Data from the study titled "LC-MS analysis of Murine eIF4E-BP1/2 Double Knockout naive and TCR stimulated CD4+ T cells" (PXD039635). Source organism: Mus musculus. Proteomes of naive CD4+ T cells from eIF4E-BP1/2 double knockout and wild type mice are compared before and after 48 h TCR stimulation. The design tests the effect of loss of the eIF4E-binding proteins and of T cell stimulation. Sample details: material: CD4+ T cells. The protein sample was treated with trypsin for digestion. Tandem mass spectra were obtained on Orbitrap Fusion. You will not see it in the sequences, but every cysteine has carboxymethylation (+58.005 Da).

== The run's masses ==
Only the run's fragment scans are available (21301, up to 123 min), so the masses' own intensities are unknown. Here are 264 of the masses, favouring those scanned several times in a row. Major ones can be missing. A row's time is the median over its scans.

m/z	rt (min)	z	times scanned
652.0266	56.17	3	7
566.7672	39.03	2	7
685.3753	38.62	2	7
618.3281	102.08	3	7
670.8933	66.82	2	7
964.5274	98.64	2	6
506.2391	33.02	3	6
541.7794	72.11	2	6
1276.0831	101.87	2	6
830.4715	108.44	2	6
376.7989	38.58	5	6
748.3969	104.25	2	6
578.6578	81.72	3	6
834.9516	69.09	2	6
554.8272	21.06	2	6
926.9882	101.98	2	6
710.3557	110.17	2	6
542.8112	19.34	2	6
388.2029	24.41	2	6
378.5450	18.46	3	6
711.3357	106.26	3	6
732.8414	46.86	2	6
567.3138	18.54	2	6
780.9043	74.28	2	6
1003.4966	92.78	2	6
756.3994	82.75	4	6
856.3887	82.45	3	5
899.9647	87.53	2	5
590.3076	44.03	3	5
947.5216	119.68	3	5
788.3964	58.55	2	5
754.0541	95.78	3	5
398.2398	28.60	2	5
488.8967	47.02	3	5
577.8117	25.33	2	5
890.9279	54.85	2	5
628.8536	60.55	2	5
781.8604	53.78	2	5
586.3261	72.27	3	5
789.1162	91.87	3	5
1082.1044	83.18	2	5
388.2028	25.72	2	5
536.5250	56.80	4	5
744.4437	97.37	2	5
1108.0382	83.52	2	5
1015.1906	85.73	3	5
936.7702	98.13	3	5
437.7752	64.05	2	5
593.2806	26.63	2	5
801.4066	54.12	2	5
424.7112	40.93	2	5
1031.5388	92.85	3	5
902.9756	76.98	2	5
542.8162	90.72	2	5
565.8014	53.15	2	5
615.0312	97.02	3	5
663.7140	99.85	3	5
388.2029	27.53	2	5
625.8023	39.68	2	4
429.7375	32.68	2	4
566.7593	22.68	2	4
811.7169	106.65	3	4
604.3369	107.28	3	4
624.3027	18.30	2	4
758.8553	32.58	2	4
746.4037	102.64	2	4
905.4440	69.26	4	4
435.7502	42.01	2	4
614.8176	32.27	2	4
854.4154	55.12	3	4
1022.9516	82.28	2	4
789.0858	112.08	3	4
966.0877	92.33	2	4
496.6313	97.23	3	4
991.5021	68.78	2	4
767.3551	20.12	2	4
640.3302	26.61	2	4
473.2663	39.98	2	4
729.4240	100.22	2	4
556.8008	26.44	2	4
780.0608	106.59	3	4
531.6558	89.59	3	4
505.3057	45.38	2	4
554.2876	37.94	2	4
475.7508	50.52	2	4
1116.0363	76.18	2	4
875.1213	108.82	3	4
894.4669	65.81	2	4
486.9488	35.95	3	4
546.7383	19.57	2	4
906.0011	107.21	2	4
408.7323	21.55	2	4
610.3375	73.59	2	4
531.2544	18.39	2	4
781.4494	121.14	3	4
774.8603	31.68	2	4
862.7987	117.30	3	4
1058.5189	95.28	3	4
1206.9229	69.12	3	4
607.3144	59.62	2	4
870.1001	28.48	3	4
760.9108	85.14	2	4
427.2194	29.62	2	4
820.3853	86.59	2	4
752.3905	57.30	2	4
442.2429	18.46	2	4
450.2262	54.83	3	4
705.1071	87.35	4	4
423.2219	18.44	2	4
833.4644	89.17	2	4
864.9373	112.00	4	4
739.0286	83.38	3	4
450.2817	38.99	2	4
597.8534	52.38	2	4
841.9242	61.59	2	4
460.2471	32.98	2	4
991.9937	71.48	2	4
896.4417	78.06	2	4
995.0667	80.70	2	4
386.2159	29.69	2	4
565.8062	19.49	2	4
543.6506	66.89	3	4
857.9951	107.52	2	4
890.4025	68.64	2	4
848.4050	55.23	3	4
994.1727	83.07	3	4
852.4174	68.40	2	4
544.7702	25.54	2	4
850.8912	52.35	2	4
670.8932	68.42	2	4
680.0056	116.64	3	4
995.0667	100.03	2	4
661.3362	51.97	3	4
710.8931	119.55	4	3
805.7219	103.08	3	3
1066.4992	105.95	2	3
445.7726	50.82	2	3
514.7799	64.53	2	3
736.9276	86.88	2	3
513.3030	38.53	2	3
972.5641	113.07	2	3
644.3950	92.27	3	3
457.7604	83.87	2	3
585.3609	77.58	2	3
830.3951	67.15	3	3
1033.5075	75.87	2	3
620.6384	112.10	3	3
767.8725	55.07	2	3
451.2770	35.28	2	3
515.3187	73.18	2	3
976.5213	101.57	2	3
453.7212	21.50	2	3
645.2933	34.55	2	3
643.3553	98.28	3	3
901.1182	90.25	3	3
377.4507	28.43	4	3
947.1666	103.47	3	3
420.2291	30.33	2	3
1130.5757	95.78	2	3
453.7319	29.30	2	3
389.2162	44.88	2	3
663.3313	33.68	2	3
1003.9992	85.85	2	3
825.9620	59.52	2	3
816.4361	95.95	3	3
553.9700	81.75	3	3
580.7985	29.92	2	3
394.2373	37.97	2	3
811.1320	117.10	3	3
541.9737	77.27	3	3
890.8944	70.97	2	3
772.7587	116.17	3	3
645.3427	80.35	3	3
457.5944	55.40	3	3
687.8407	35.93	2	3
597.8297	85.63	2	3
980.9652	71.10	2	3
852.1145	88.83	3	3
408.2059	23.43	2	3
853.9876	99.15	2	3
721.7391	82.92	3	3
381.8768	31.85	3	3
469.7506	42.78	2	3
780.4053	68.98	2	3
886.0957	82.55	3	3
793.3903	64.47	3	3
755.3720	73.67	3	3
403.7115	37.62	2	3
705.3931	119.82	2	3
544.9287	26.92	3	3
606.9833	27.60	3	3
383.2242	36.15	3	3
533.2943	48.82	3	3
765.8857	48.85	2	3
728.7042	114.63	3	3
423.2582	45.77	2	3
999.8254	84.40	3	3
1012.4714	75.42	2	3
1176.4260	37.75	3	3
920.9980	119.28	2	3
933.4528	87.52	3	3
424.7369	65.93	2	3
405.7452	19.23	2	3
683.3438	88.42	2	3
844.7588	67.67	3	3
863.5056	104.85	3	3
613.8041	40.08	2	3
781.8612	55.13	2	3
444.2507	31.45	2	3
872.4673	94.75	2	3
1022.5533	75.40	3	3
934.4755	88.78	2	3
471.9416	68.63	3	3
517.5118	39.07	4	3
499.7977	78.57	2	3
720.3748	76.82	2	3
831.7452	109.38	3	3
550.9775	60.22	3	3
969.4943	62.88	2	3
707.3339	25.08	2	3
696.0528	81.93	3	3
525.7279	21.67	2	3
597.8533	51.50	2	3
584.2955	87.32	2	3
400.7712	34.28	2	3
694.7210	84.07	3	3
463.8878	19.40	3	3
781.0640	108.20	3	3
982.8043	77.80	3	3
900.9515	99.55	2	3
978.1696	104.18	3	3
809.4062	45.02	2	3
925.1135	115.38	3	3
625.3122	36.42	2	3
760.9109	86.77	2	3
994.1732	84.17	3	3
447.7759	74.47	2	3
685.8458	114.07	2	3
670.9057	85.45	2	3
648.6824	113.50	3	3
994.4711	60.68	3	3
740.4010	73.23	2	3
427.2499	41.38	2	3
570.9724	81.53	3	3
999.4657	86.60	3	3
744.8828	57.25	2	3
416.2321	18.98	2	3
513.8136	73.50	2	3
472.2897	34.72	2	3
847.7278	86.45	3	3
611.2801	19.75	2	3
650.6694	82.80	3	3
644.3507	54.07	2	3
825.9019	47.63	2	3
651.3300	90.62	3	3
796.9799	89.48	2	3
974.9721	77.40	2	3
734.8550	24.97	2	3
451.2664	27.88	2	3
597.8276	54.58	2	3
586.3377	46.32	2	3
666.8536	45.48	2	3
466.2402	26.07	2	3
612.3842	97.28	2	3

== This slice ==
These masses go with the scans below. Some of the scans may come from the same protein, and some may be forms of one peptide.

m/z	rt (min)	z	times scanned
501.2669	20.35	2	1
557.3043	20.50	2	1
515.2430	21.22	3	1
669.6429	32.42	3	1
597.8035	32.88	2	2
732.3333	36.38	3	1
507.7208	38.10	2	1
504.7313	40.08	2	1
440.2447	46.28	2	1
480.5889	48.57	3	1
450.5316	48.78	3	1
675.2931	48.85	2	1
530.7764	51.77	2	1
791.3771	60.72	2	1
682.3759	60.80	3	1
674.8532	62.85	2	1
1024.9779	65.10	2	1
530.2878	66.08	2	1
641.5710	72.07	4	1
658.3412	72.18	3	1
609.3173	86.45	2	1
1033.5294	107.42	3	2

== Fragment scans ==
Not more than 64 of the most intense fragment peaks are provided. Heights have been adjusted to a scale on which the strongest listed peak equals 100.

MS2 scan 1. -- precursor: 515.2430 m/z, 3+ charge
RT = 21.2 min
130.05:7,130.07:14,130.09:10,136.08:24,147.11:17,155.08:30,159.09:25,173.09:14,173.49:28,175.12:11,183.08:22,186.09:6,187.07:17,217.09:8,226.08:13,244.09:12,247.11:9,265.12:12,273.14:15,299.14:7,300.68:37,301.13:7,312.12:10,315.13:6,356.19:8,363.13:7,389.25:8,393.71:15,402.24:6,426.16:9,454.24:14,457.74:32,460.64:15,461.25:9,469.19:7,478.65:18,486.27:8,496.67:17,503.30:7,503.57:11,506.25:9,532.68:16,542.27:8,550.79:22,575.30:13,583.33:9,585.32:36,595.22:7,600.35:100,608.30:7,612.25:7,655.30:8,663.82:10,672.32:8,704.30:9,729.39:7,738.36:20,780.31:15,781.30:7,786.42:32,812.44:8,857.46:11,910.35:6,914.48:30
Ions assigned: 147.11 = y1 +K; 389.25 = y3 +NK; 503.30 = y4 +N; 600.35 = y5 +P; 300.68 = y5^2; 729.39 = y6 +E; 786.42 = y7 +G; 393.71 = y7^2; 857.46 = y8 +A; 914.48 = y9 +G; 457.74 = y9^2; 550.79 = y10^2 +W; 672.32 = y12^2 +EN; 130.09 = y1-NH3; 486.27 = y4-NH3; 583.33 = y5-NH3; 356.19 = y6-H2O^2; 542.27 = y10-NH3^2; 663.82 = y12-NH3^2; 183.08 = b2-H2O; 312.12 = b3-H2O; 426.16 = b4-H2O; 612.25 = b5-H2O; 173.09 = a2; 186.09 = internal GAG; 187.07 = internal GE; 226.08 = internal EN-H2O; 244.09 = internal EN; 273.14 = internal NW-CO; 301.13 = internal NW; 315.13 = internal AEN; 454.24 = internal PNNK; 159.09 = immonium W
Candidates, best first:
  EAENWGAGEPNNKK (confidence 99%)

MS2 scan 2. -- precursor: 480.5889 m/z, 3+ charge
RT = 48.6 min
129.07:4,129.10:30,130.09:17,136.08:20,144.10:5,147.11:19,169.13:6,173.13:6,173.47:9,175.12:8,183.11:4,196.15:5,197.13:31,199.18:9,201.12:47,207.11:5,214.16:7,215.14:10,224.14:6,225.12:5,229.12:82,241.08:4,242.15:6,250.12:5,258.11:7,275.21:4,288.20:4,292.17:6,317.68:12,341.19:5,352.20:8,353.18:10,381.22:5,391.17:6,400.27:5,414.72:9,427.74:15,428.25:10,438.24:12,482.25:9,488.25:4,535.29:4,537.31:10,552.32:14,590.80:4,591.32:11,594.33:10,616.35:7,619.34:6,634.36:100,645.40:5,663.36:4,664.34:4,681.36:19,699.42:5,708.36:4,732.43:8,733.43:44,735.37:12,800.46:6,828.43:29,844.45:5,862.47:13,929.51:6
Ions assigned: 147.11 = y1 +K; 275.21 = y2 +K; 552.32 = y4 +NY; 681.36 = y5 +E; 341.19 = y5^2; 828.43 = y6 +F; 414.72 = y6^2; 242.15 = b2 +QL; 129.10 = y1-H2O; 130.09 = y1-NH3; 535.29 = y4-NH3; 590.80 = y9-H2O^2; 224.14 = b2-H2O; 225.12 = b2-NH3; 352.20 = b3-H2O; 353.18 = b3-NH3; 594.33 = b5-H2O; 214.16 = a2; 391.17 = internal FEN; 136.08 = immonium Y
Candidates, best first:
  QLQEIFENYKK (confidence 99%)

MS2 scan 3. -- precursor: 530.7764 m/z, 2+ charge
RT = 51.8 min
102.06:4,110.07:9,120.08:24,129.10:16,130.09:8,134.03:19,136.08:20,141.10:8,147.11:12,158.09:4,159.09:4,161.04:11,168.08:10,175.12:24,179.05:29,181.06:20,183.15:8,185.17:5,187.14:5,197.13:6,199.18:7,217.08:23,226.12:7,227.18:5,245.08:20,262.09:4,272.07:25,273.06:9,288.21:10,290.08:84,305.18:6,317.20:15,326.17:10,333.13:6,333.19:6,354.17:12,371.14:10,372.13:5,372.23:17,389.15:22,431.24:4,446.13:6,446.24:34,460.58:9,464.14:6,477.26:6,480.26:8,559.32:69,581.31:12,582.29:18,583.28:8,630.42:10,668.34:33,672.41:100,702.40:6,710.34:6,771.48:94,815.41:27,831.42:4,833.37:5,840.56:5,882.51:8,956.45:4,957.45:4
Ions assigned: 175.12 = y1 +R; 317.20 = y3 +AA; 446.24 = y4 +E; 559.32 = y5 +L; 672.41 = y6 +L; 771.48 = y7 +V; 290.08 = b2 +CQ; 389.15 = b3 +V; 815.41 = b7; 158.09 = y1-NH3; 882.51 = y8-NH3; 272.07 = b2-H2O; 273.06 = b2-NH3; 371.14 = b3-H2O; 134.03 = a1; 262.09 = a2; 199.18 = internal LL-CO; 227.18 = internal LL; 102.06 = immonium E
Candidates, best first:
  CQVLLEAAR (confidence 99%)

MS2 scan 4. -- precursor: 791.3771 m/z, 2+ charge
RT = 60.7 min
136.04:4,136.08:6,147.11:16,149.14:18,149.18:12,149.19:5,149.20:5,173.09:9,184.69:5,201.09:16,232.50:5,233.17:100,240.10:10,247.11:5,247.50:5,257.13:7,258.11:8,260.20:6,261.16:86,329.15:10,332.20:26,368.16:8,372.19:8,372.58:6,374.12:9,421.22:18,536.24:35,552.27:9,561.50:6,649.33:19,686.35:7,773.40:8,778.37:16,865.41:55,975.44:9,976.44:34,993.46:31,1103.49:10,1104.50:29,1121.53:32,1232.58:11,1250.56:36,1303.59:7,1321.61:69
Ions assigned: 147.11 = y1 +K; 260.20 = y2 +L; 421.22 = y3 +C; 536.24 = y4 +D; 649.33 = y5 +I; 778.37 = y6 +E; 865.41 = y7 +S; 993.46 = y8 +Q; 1121.53 = y9 +Q; 1250.56 = y10 +E; 1321.61 = y11 +A; 261.16 = b2 +FL; 332.20 = b3 +A; 975.44 = y8-H2O; 976.44 = y8-NH3; 1104.50 = y9-NH3; 552.27 = y9-H2O^2; 1232.58 = y10-H2O; 1303.59 = y11-H2O; 233.17 = a2; 173.09 = internal AE-CO; 201.09 = internal AE; 240.10 = internal EQ-H2O; 257.13 = internal QQ; 258.11 = internal EQ; 329.15 = internal AEQ
Candidates, best first:
  FLAEQQSEIDCLK (confidence 99%)

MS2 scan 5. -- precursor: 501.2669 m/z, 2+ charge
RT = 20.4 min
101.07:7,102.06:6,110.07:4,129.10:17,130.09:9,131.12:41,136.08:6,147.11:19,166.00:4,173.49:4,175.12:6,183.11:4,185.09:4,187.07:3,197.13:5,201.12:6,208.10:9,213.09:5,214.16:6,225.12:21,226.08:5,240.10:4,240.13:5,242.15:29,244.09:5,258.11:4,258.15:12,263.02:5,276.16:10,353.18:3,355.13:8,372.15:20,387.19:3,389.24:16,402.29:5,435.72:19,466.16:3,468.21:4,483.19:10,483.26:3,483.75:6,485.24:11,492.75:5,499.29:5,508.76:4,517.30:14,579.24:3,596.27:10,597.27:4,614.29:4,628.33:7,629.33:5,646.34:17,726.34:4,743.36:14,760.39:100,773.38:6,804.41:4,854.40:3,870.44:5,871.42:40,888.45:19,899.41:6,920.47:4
Ions assigned: 147.11 = y1 +K; 276.16 = y2 +E; 389.24 = y3 +L; 517.30 = y4 +Q; 646.34 = y5 +E; 760.39 = y6 +N; 888.45 = y7 +Q; 242.15 = b2 +LQ; 485.24 = b4 +NE; 129.10 = y1-H2O; 130.09 = y1-NH3; 258.15 = y2-H2O; 499.29 = y4-H2O; 628.33 = y5-H2O; 743.36 = y6-NH3; 870.44 = y7-H2O; 871.42 = y7-NH3; 435.72 = y7-H2O^2; 225.12 = b2-NH3; 468.21 = b4-NH3; 596.27 = b5-NH3; 214.16 = a2; 226.08 = internal NE-H2O; 244.09 = internal NE; 372.15 = internal QNE; 101.07 = immonium Q; 102.06 = immonium E
Candidates, best first:
  LQNEQLEK (confidence 99%)

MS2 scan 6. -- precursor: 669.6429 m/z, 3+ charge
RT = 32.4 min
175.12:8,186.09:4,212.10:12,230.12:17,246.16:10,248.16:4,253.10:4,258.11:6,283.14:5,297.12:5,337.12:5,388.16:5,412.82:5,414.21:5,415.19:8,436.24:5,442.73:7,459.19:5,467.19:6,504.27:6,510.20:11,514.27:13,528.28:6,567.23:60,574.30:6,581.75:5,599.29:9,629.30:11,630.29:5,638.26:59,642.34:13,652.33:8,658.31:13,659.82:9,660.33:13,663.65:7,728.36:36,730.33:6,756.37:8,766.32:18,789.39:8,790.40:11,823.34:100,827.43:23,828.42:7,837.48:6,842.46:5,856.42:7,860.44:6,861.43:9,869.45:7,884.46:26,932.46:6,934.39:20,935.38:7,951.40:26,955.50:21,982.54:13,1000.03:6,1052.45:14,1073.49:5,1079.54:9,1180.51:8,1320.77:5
Ions assigned: 175.12 = y1 +R; 510.20 = y4 +SCS; 567.23 = y5 +G; 638.26 = y6 +A; 766.32 = y7 +Q; 823.34 = y8 +G; 951.40 = y9 +Q; 1052.45 = y10 +T; 1180.51 = y12 +GA; 415.19 = b4; 514.27 = b5 +V; 629.30 = b6 +D; 728.36 = b7 +V; 827.43 = b8 +V; 884.46 = b9 +G; 442.73 = b9^2; 955.50 = b10 +A; 934.39 = y9-NH3; 467.19 = y9-H2O^2; 581.75 = y12-H2O^2; 663.65 = p-H2O^3; 186.09 = internal QG; 212.10 = internal TQ-H2O; 230.12 = internal TQ
Candidates, best first:
  DGNKVDVVGATQGQAGSCSR (confidence 99%)

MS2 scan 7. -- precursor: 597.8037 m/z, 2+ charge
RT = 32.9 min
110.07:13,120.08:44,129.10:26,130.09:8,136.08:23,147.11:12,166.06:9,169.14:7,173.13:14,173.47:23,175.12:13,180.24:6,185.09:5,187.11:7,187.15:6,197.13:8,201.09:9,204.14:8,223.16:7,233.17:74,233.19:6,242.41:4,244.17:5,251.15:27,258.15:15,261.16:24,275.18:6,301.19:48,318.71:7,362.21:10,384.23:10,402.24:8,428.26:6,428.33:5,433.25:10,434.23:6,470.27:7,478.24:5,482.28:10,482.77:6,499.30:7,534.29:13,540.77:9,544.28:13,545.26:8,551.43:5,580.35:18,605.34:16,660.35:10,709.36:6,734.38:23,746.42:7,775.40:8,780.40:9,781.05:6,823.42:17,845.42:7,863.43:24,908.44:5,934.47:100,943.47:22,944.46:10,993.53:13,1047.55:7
Ions assigned: 147.11 = y1 +K; 275.18 = y3 +GA; 362.21 = y4 +S; 433.25 = y5 +A; 534.29 = y6 +T; 605.34 = y7 +A; 734.38 = y8 +E; 863.43 = y9 +E; 934.47 = y10 +A; 1047.55 = y11 +I; 261.16 = b2 +FI; 129.10 = y1-H2O; 130.09 = y1-NH3; 258.15 = y3-NH3; 845.42 = y9-H2O; 233.17 = a2; 120.08 = immonium F
Candidates, best first:
  FIAEEATASGAK (confidence 99%)

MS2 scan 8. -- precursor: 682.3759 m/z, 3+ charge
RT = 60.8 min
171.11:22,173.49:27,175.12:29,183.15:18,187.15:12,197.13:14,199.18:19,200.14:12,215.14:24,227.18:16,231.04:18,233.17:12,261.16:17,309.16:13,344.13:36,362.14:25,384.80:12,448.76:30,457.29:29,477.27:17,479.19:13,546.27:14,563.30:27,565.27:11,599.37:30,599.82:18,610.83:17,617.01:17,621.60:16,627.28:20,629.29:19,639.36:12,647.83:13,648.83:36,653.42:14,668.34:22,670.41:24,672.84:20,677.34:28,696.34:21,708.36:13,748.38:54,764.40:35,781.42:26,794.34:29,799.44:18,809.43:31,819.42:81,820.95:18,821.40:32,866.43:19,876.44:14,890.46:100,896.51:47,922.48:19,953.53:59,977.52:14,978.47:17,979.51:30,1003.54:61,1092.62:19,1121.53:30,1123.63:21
Ions assigned: 175.12 = y1 +R; 457.29 = y4 +PGK; 599.37 = y6 +AA; 670.41 = y7 +A; 799.44 = y8 +E; 896.51 = y9 +P; 448.76 = y9^2; 953.53 = y10 +G; 477.27 = y10^2; 1123.63 = y12 +GL; 696.34 = b8; 809.43 = b9 +L; 979.51 = b11 +LG; 1092.62 = b12 +L; 183.15 = a2; 668.34 = a8
Candidates, best first:
  LPGEGNAGLLGLGPEAAAPGKR (confidence 99%)

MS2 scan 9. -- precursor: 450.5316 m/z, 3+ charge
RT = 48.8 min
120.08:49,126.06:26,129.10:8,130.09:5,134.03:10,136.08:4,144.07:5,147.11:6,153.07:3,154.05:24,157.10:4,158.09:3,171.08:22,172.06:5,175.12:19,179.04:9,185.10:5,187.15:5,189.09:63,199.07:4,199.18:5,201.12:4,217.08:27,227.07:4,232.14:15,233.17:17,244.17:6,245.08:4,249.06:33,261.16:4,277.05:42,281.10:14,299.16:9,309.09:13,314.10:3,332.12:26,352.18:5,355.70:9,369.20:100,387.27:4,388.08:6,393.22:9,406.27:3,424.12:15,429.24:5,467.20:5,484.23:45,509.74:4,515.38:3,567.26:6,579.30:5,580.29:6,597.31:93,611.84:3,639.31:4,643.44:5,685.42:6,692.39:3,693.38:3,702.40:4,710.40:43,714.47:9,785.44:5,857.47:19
Ions assigned: 175.12 = y1 +R; 232.14 = y2 +G; 369.20 = y3 +H; 185.10 = y3^2; 484.23 = y4 +D; 597.31 = y5 +L; 299.16 = y5^2; 710.40 = y6 +I; 355.70 = y6^2; 857.47 = y7 +F; 429.24 = y7^2; 509.74 = y8^2 +C; 567.26 = y9^2 +D; 217.08 = b2 +SE; 158.09 = y1-NH3; 352.18 = y3-NH3; 467.20 = y4-NH3; 579.30 = y5-H2O; 580.29 = y5-NH3; 692.39 = y6-H2O; 693.38 = y6-NH3; 199.07 = b2-H2O; 314.10 = b3-H2O; 189.09 = a2; 227.07 = internal ED-H2O; 233.17 = internal FI-CO; 245.08 = internal ED; 249.06 = internal DC-CO; 261.16 = internal FI; 277.05 = internal DC; 281.10 = internal CF-CO; 309.09 = internal CF; 424.12 = internal DCF; 120.08 = immonium F
Candidates, best first:
  SEDCFILDHGR (confidence 99%)

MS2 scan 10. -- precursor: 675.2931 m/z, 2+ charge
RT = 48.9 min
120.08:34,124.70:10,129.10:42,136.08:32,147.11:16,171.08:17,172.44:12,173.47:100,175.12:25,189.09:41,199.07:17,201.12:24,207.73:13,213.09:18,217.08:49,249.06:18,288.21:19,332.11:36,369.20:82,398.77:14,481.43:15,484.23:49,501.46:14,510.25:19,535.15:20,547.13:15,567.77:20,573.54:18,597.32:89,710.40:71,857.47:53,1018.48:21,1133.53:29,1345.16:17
The same neutral mass as scan 9, in a different charge state and at about the same time. The peaks in common include that scan's b2, y1, y3, y4, y5, y6 and y7.
Ions assigned: 175.12 = y1 +R; 369.20 = y3 +HG; 484.23 = y4 +D; 597.32 = y5 +L; 710.40 = y6 +I; 857.47 = y7 +F; 217.08 = b2 +SE; 332.11 = b3 +D; 199.07 = b2-H2O; 189.09 = a2; 120.08 = immonium F
Candidates, best first:
  SEDCFILDHGR (confidence 99%)

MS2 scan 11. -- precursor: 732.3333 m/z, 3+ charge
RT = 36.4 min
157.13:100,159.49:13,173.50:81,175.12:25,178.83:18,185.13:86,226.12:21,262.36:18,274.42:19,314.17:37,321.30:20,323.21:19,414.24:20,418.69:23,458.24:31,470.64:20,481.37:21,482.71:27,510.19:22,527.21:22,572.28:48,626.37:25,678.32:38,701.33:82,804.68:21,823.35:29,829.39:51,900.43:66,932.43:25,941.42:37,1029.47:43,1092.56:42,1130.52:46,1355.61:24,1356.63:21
Ions assigned: 175.12 = y1 +R; 458.24 = y4 +GPE; 572.28 = y5 +N; 701.33 = y6 +E; 829.39 = y7 +Q; 900.43 = y8 +A; 1029.47 = y9 +E; 1130.52 = y10 +T; 678.32 = y12^2 +PQ; 941.42 = y17^2; 185.13 = b2 +AL; 314.17 = b3 +E; 932.43 = y17-H2O^2; 823.35 = b8-NH3; 157.13 = a2; 226.12 = internal PQ; 527.21 = internal PEEGN
Candidates, best first:
  ALEPEEGNPQTEAQENGPER (confidence 99%)

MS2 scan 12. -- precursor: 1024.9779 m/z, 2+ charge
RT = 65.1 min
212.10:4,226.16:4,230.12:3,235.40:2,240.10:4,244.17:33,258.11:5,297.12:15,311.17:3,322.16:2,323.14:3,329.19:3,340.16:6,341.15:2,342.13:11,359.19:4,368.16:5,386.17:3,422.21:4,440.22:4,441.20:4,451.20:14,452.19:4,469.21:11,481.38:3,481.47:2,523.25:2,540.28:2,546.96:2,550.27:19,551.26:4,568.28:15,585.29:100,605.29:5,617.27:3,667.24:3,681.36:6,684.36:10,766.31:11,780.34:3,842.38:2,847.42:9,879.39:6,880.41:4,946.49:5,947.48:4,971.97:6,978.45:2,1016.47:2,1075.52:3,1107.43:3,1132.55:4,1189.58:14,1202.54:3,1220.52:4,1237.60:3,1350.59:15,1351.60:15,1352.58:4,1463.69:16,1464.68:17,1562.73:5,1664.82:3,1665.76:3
Ions assigned: 244.17 = y2 +PK; 359.19 = y3 +D; 585.29 = y5 +PE; 684.36 = y6 +V; 847.42 = y7 +Y; 946.49 = y8 +V; 1132.55 = y10 +GE; 1189.58 = y11 +G; 1350.59 = y12 +C; 1463.69 = y13 +L; 258.11 = b2 +EQ; 386.17 = b4 +GA; 1202.54 = b12; 1464.68 = b14 +YV; 226.16 = y2-H2O; 240.10 = b2-H2O; 297.12 = b3-H2O; 368.16 = b4-H2O; 469.21 = b5-H2O; 568.28 = b6-H2O; 681.36 = b7-H2O; 842.38 = b8-H2O; 230.12 = a2; 1016.47 = p-NH3^2; 342.13 = internal PED; 441.20 = internal VPED; 1351.60 = y12 isotope
Candidates, best first:
  EQGATVLCGGEVYVPEDPK (confidence 99%)

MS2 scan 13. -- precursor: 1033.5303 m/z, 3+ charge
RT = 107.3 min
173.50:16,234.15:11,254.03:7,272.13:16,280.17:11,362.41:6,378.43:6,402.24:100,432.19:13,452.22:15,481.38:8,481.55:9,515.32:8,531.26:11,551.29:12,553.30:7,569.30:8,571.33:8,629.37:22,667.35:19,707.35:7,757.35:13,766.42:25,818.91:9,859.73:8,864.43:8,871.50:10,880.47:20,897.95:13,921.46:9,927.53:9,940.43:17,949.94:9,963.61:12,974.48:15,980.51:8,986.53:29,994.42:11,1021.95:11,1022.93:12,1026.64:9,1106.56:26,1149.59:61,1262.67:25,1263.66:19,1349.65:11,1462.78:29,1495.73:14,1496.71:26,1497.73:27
Ions assigned: 234.15 = y2 +SK; 402.24 = y4 +PA; 515.32 = y5 +L; 629.37 = y6 +N; 871.50 = y8 +LE; 986.53 = y9 +D; 1149.59 = y10 +Y; 1262.67 = y11 +L; 1462.78 = y13 +SL; 667.35 = b6; 766.42 = b7 +V; 880.47 = b8 +N; 1106.56 = b10 +PE; 432.19 = internal PGYN; 531.26 = internal PGYNV
Candidates, best first:
  VYGSFLVNPEPGYNVSLLYDLENLPASK (confidence 90%)

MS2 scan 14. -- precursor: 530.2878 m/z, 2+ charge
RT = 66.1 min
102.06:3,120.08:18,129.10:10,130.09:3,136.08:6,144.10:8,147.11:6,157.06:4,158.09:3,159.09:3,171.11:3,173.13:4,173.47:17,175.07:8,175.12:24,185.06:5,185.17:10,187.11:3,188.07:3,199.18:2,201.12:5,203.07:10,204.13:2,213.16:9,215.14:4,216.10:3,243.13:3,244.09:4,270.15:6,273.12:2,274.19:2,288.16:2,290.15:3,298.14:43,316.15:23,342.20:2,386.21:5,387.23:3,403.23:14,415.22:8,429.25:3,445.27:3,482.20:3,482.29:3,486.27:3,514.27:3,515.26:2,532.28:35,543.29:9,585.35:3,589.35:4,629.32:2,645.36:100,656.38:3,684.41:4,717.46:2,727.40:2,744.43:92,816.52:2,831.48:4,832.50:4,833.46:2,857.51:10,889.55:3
Ions assigned: 175.12 = y1 +R; 290.15 = y2 +D; 403.23 = y3 +L; 532.28 = y4 +E; 645.36 = y5 +L; 744.43 = y6 +V; 857.51 = y7 +I; 203.07 = b2 +DS; 316.15 = b3 +I; 415.22 = b4 +V; 158.09 = y1-NH3; 273.12 = y2-NH3; 386.21 = y3-NH3; 514.27 = y4-H2O; 515.26 = y4-NH3; 727.40 = y6-NH3; 185.06 = b2-H2O; 298.14 = b3-H2O; 175.07 = a2; 288.16 = a3; 387.23 = a4; 173.13 = internal SI-CO; 185.17 = internal IV-CO; 201.12 = internal SI; 213.16 = internal IV; 215.14 = internal LE-CO; 243.13 = internal LE; 342.20 = internal VLE; 102.06 = immonium E
Candidates, best first:
  DSIVLELDR (confidence 99%)

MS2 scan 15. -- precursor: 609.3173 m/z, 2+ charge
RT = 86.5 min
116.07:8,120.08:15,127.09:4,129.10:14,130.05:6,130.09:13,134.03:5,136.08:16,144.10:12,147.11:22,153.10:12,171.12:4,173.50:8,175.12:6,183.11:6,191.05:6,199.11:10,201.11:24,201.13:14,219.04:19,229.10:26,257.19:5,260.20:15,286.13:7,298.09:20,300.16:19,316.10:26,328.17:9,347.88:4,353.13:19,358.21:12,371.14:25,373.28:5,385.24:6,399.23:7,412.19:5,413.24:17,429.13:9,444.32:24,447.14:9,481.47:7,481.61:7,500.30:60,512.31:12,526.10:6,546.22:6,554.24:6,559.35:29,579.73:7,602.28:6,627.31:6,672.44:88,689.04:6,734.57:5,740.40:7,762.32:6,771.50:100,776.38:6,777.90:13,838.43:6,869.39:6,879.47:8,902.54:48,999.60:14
Ions assigned: 147.11 = y1 +K; 260.20 = y2 +I; 373.28 = y3 +L; 444.32 = y4 +A; 559.35 = y5 +D; 672.44 = y6 +L; 771.50 = y7 +V; 902.54 = y8 +M; 999.60 = y9 +P; 500.30 = y9^2; 219.04 = b2 +CG; 316.10 = b3 +P; 447.14 = b4 +M; 129.10 = y1-H2O; 130.09 = y1-NH3; 298.09 = b3-H2O; 429.13 = b4-H2O; 134.03 = a1; 191.05 = a2; 201.11 = internal PM-CO; 229.10 = internal PM; 286.13 = internal GPM; 300.16 = internal LDA; 328.17 = internal PMV; 399.23 = internal VLDA; 413.24 = internal LDAL
Candidates, best first:
  CGPMVLDALIK (confidence 99%)

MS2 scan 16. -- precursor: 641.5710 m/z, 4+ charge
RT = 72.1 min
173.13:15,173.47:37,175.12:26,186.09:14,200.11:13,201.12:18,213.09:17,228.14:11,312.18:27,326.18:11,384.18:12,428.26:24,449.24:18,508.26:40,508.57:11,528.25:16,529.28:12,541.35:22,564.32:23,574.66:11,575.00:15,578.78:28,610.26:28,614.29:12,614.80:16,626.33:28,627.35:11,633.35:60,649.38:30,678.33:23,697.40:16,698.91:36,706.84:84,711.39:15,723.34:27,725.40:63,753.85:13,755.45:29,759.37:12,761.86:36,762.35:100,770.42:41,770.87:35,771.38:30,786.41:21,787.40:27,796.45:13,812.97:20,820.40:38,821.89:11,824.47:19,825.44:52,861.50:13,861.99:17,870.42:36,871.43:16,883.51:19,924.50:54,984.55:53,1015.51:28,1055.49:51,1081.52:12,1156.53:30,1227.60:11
Ions assigned: 175.12 = y1 +R; 312.18 = y2 +H; 449.24 = y3 +H; 610.26 = y4 +C; 723.34 = y5 +L; 870.42 = y6 +F; 1055.49 = y8 +GQ; 528.25 = y8^2; 1156.53 = y9 +T; 578.78 = y9^2; 1227.60 = y10 +A; 614.29 = y10^2; 678.33 = y12^2 +GA; 706.84 = y13^2 +G; 770.87 = y14^2 +Q; 820.40 = y15^2 +V; 200.11 = b3 +AGA; 564.32 = b7; 711.39 = b8 +F; 825.44 = b9 +N; 924.50 = b10 +V; 761.86 = y14-H2O^2; 762.35 = y14-NH3^2; 186.09 = internal QG; 228.14 = internal VQ; 529.28 = internal PGLFN; 626.33 = internal PPGLFN
Candidates, best first:
  AGAPPGLFNVVQGGAATGQFLCHHR (confidence 99%)

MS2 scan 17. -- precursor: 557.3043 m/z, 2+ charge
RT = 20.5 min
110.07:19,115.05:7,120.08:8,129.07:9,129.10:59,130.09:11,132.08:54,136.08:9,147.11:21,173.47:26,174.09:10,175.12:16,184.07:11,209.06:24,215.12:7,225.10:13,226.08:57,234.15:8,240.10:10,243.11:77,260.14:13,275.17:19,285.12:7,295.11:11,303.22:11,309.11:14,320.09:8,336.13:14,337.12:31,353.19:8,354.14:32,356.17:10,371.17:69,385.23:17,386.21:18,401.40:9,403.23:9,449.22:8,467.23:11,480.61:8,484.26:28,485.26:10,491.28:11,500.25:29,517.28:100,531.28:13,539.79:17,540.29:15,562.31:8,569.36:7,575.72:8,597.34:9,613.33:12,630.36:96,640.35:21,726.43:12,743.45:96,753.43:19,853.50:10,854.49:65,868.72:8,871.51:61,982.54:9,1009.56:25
Ions assigned: 147.11 = y1 +K; 275.17 = y2 +Q; 403.23 = y3 +Q; 517.28 = y4 +N; 630.36 = y5 +I; 743.45 = y6 +L; 871.51 = y7 +Q; 243.11 = b2 +NQ; 371.17 = b3 +Q; 484.26 = b4 +L; 597.34 = b5 +I; 129.10 = y1-H2O; 130.09 = y1-NH3; 385.23 = y3-H2O; 386.21 = y3-NH3; 500.25 = y4-NH3; 613.33 = y5-NH3; 726.43 = y6-NH3; 854.49 = y7-NH3; 982.54 = y8-NH3; 225.10 = b2-H2O; 226.08 = b2-NH3; 354.14 = b3-NH3; 467.23 = b4-NH3; 215.12 = a2
Candidates, best first:
  NQQLINQQK (confidence 99%)

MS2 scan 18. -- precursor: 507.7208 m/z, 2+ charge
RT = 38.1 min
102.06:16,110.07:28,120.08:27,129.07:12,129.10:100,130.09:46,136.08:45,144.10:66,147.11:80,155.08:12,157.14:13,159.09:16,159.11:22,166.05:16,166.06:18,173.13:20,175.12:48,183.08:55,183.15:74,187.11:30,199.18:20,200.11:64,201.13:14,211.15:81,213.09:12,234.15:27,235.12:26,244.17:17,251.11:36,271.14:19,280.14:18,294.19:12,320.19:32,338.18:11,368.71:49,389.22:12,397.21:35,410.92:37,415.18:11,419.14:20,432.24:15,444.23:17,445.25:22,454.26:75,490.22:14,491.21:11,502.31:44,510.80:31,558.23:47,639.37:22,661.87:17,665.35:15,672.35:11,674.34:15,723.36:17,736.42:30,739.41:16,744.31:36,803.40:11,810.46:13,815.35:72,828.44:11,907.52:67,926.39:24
Ions assigned: 147.11 = y1 +K; 234.15 = y2 +S; 397.21 = y3 +Y; 558.23 = y4 +C; 744.31 = y5 +W; 815.35 = y6 +A; 200.11 = b2 +AQ; 271.14 = b3 +A; 129.10 = y1-H2O; 130.09 = y1-NH3; 926.39 = y7-NH3; 183.08 = b2-NH3; 419.14 = internal AWC; 136.08 = immonium Y; 159.09 = immonium W
Candidates, best first:
  AQAWCYSK (confidence 99%)

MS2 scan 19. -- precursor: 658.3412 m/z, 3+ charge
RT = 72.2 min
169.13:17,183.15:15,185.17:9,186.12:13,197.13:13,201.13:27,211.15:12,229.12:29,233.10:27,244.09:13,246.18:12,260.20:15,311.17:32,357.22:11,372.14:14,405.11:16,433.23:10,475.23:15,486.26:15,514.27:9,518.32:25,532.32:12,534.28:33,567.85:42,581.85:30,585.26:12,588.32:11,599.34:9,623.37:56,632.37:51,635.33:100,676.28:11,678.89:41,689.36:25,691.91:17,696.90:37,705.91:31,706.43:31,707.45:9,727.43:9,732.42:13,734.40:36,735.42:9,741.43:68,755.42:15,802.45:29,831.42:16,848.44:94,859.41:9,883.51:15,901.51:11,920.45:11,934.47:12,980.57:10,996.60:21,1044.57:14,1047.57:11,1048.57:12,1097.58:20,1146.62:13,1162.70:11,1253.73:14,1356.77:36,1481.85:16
Ions assigned: 260.20 = y2 +IK; 934.47 = y8; 1047.57 = y9 +L; 1146.62 = y10 +V; 1356.77 = y12 +PI; 678.89 = y12^2; 735.42 = y13^2 +I; 357.22 = y3-H2O; 848.44 = y15-NH3^2; 233.10 = a2; 1048.57 = y9 isotope
Candidates, best first:
  VCENIPIVLCGNKVDIK (confidence 85%)

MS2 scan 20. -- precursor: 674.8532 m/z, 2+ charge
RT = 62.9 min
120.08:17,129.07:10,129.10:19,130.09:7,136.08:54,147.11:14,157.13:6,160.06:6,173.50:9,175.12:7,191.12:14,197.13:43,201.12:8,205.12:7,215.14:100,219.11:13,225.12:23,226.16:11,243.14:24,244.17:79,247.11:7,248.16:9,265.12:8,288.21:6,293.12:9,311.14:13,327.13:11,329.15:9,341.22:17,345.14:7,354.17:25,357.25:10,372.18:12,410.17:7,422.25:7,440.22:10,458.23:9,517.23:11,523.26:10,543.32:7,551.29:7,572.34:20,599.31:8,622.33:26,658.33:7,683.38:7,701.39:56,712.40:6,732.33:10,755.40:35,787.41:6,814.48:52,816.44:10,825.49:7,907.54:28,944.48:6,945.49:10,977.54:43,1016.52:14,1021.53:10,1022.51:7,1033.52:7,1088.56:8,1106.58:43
Ions assigned: 147.11 = y1 +K; 244.17 = y2 +P; 357.25 = y3 +L; 572.34 = y5 +NT; 701.39 = y6 +E; 814.48 = y7 +L; 977.54 = y8 +Y; 1106.58 = y9 +E; 243.14 = b2 +EI; 372.18 = b3 +E; 129.10 = y1-H2O; 130.09 = y1-NH3; 226.16 = y2-H2O; 683.38 = y6-H2O; 1088.56 = y9-H2O; 225.12 = b2-H2O; 354.17 = b3-H2O; 517.23 = b4-H2O; 215.14 = a2; 265.12 = internal EY-CO; 293.12 = internal EY; 327.13 = internal ENT-H2O; 345.14 = internal ENT; 458.23 = internal LENT; 136.08 = immonium Y
Candidates, best first:
  EIEYLENTLPK (confidence 99%)

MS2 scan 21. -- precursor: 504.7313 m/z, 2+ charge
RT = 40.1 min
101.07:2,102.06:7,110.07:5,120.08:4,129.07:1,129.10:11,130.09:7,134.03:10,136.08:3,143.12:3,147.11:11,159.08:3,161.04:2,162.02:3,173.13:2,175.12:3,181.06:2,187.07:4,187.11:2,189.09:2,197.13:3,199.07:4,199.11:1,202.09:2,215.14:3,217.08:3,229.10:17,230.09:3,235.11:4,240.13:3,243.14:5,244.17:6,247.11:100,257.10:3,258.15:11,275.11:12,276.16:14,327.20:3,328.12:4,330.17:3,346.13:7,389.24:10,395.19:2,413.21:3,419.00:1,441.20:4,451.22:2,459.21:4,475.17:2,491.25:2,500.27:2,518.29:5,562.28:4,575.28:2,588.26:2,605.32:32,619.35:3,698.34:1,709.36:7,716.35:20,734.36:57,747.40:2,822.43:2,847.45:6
Ions assigned: 147.11 = y1 +K; 276.16 = y2 +E; 389.24 = y3 +I; 518.29 = y4 +E; 605.32 = y5 +S; 734.36 = y6 +E; 847.45 = y7 +L; 275.11 = b2 +CL; 129.10 = y1-H2O; 130.09 = y1-NH3; 258.15 = y2-H2O; 500.27 = y4-H2O; 716.35 = y6-H2O; 257.10 = b2-H2O; 134.03 = a1; 247.11 = a2; 189.09 = internal ES-CO; 199.07 = internal ES-H2O; 215.14 = internal LE-CO; 217.08 = internal ES; 243.14 = internal LE; 328.12 = internal ESE-H2O; 330.17 = internal LES; 346.13 = internal ESE; 459.21 = internal LESE; 102.06 = immonium E
Candidates, best first:
  CLESEIEK (confidence 99%)

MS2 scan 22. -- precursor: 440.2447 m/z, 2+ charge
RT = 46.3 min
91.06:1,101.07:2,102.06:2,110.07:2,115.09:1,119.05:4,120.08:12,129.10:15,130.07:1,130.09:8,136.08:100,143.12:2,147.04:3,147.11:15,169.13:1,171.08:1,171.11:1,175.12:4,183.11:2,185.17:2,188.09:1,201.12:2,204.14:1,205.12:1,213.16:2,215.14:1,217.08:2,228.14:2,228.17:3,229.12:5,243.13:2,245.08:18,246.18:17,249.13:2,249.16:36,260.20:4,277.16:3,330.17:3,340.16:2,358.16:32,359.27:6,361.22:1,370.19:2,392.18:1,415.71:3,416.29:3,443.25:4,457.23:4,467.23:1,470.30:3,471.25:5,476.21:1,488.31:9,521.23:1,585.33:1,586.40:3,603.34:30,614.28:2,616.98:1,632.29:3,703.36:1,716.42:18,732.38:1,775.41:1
Ions assigned: 147.11 = y1 +K; 246.18 = y2 +V; 359.27 = y3 +I; 488.31 = y4 +E; 603.34 = y5 +D; 716.42 = y6 +L; 277.16 = b2 +YL; 521.23 = b4 +DE; 129.10 = y1-H2O; 130.09 = y1-NH3; 228.17 = y2-H2O; 470.30 = y4-H2O; 585.33 = y5-H2O; 249.16 = a2; 185.17 = internal IV-CO; 201.12 = internal LD-CO; 213.16 = internal IV; 215.14 = internal EI-CO; 217.08 = internal DE-CO; 229.12 = internal LD; 243.13 = internal EI; 245.08 = internal DE; 358.16 = internal LDE; 457.23 = internal DEIV; 471.25 = internal LDEI; 102.06 = immonium E; 136.08 = immonium Y
Candidates, best first:
  YLDEIVK (confidence 99%)

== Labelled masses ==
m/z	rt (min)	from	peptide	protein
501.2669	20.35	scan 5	LQNEQLEK	Tpr
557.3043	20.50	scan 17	NQQLINQQK	Tpr
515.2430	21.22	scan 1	EAENWGAGEPNNKK	Sell
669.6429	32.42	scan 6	DGNKVDVVGATQGQAGSCSR	Eif4b
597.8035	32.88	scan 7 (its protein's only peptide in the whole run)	FIAEEATASGAK	Impa2 (rests on one peptide)
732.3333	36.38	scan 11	ALEPEEGNPQTEAQENGPER	Htatsf1
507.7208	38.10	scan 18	AQAWCYSK	Rab7a
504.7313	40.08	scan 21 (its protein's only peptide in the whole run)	CLESEIEK	Slfn1 (rests on one peptide)
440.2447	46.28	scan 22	YLDEIVK	Tpr
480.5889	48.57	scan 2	QLQEIFENYKK	Tpr
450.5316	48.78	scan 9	SEDCFILDHGR	Gsn
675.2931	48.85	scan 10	SEDCFILDHGR	Gsn
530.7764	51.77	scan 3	CQVLLEAAR	Aldh9a1
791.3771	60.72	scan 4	FLAEQQSEIDCLK	Tpr
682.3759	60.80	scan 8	LPGEGNAGLLGLGPEAAAPGKR	Brd2
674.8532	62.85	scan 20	EIEYLENTLPK	Sell
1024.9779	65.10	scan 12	EQGATVLCGGEVYVPEDPK	Aldh9a1
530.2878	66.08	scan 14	DSIVLELDR	Cope
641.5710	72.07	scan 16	AGAPPGLFNVVQGGAATGQFLCHHR	Aldh9a1
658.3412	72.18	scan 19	VCENIPIVLCGNKVDIK	Ran
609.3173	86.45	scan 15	CGPMVLDALIK	Sdhb
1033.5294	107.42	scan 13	VYGSFLVNPEPGYNVSLLYDLENLPASK	Arpc2

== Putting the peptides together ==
- Scans 1 and 20: 2 peptides of L-selectin (Sell, P18337). These scans cover residues 72-82 and 110-123 of its 372 residues.
- Scans 2, 4, 5, 17 and 22: 5 peptides of Nucleoprotein TPR (Tpr, F6ZDS4). These scans cover residues 102-114, 496-502, 748-758, 766-773 and 1413-1421 of its 2431 residues.
- Scans 3, 12 and 16: 3 peptides of 4-trimethylaminobutyraldehyde dehydrogenase (Aldh9a1, Q9JLJ2). These scans cover residues 74-82, 199-223 and 348-366 of its 494 residues.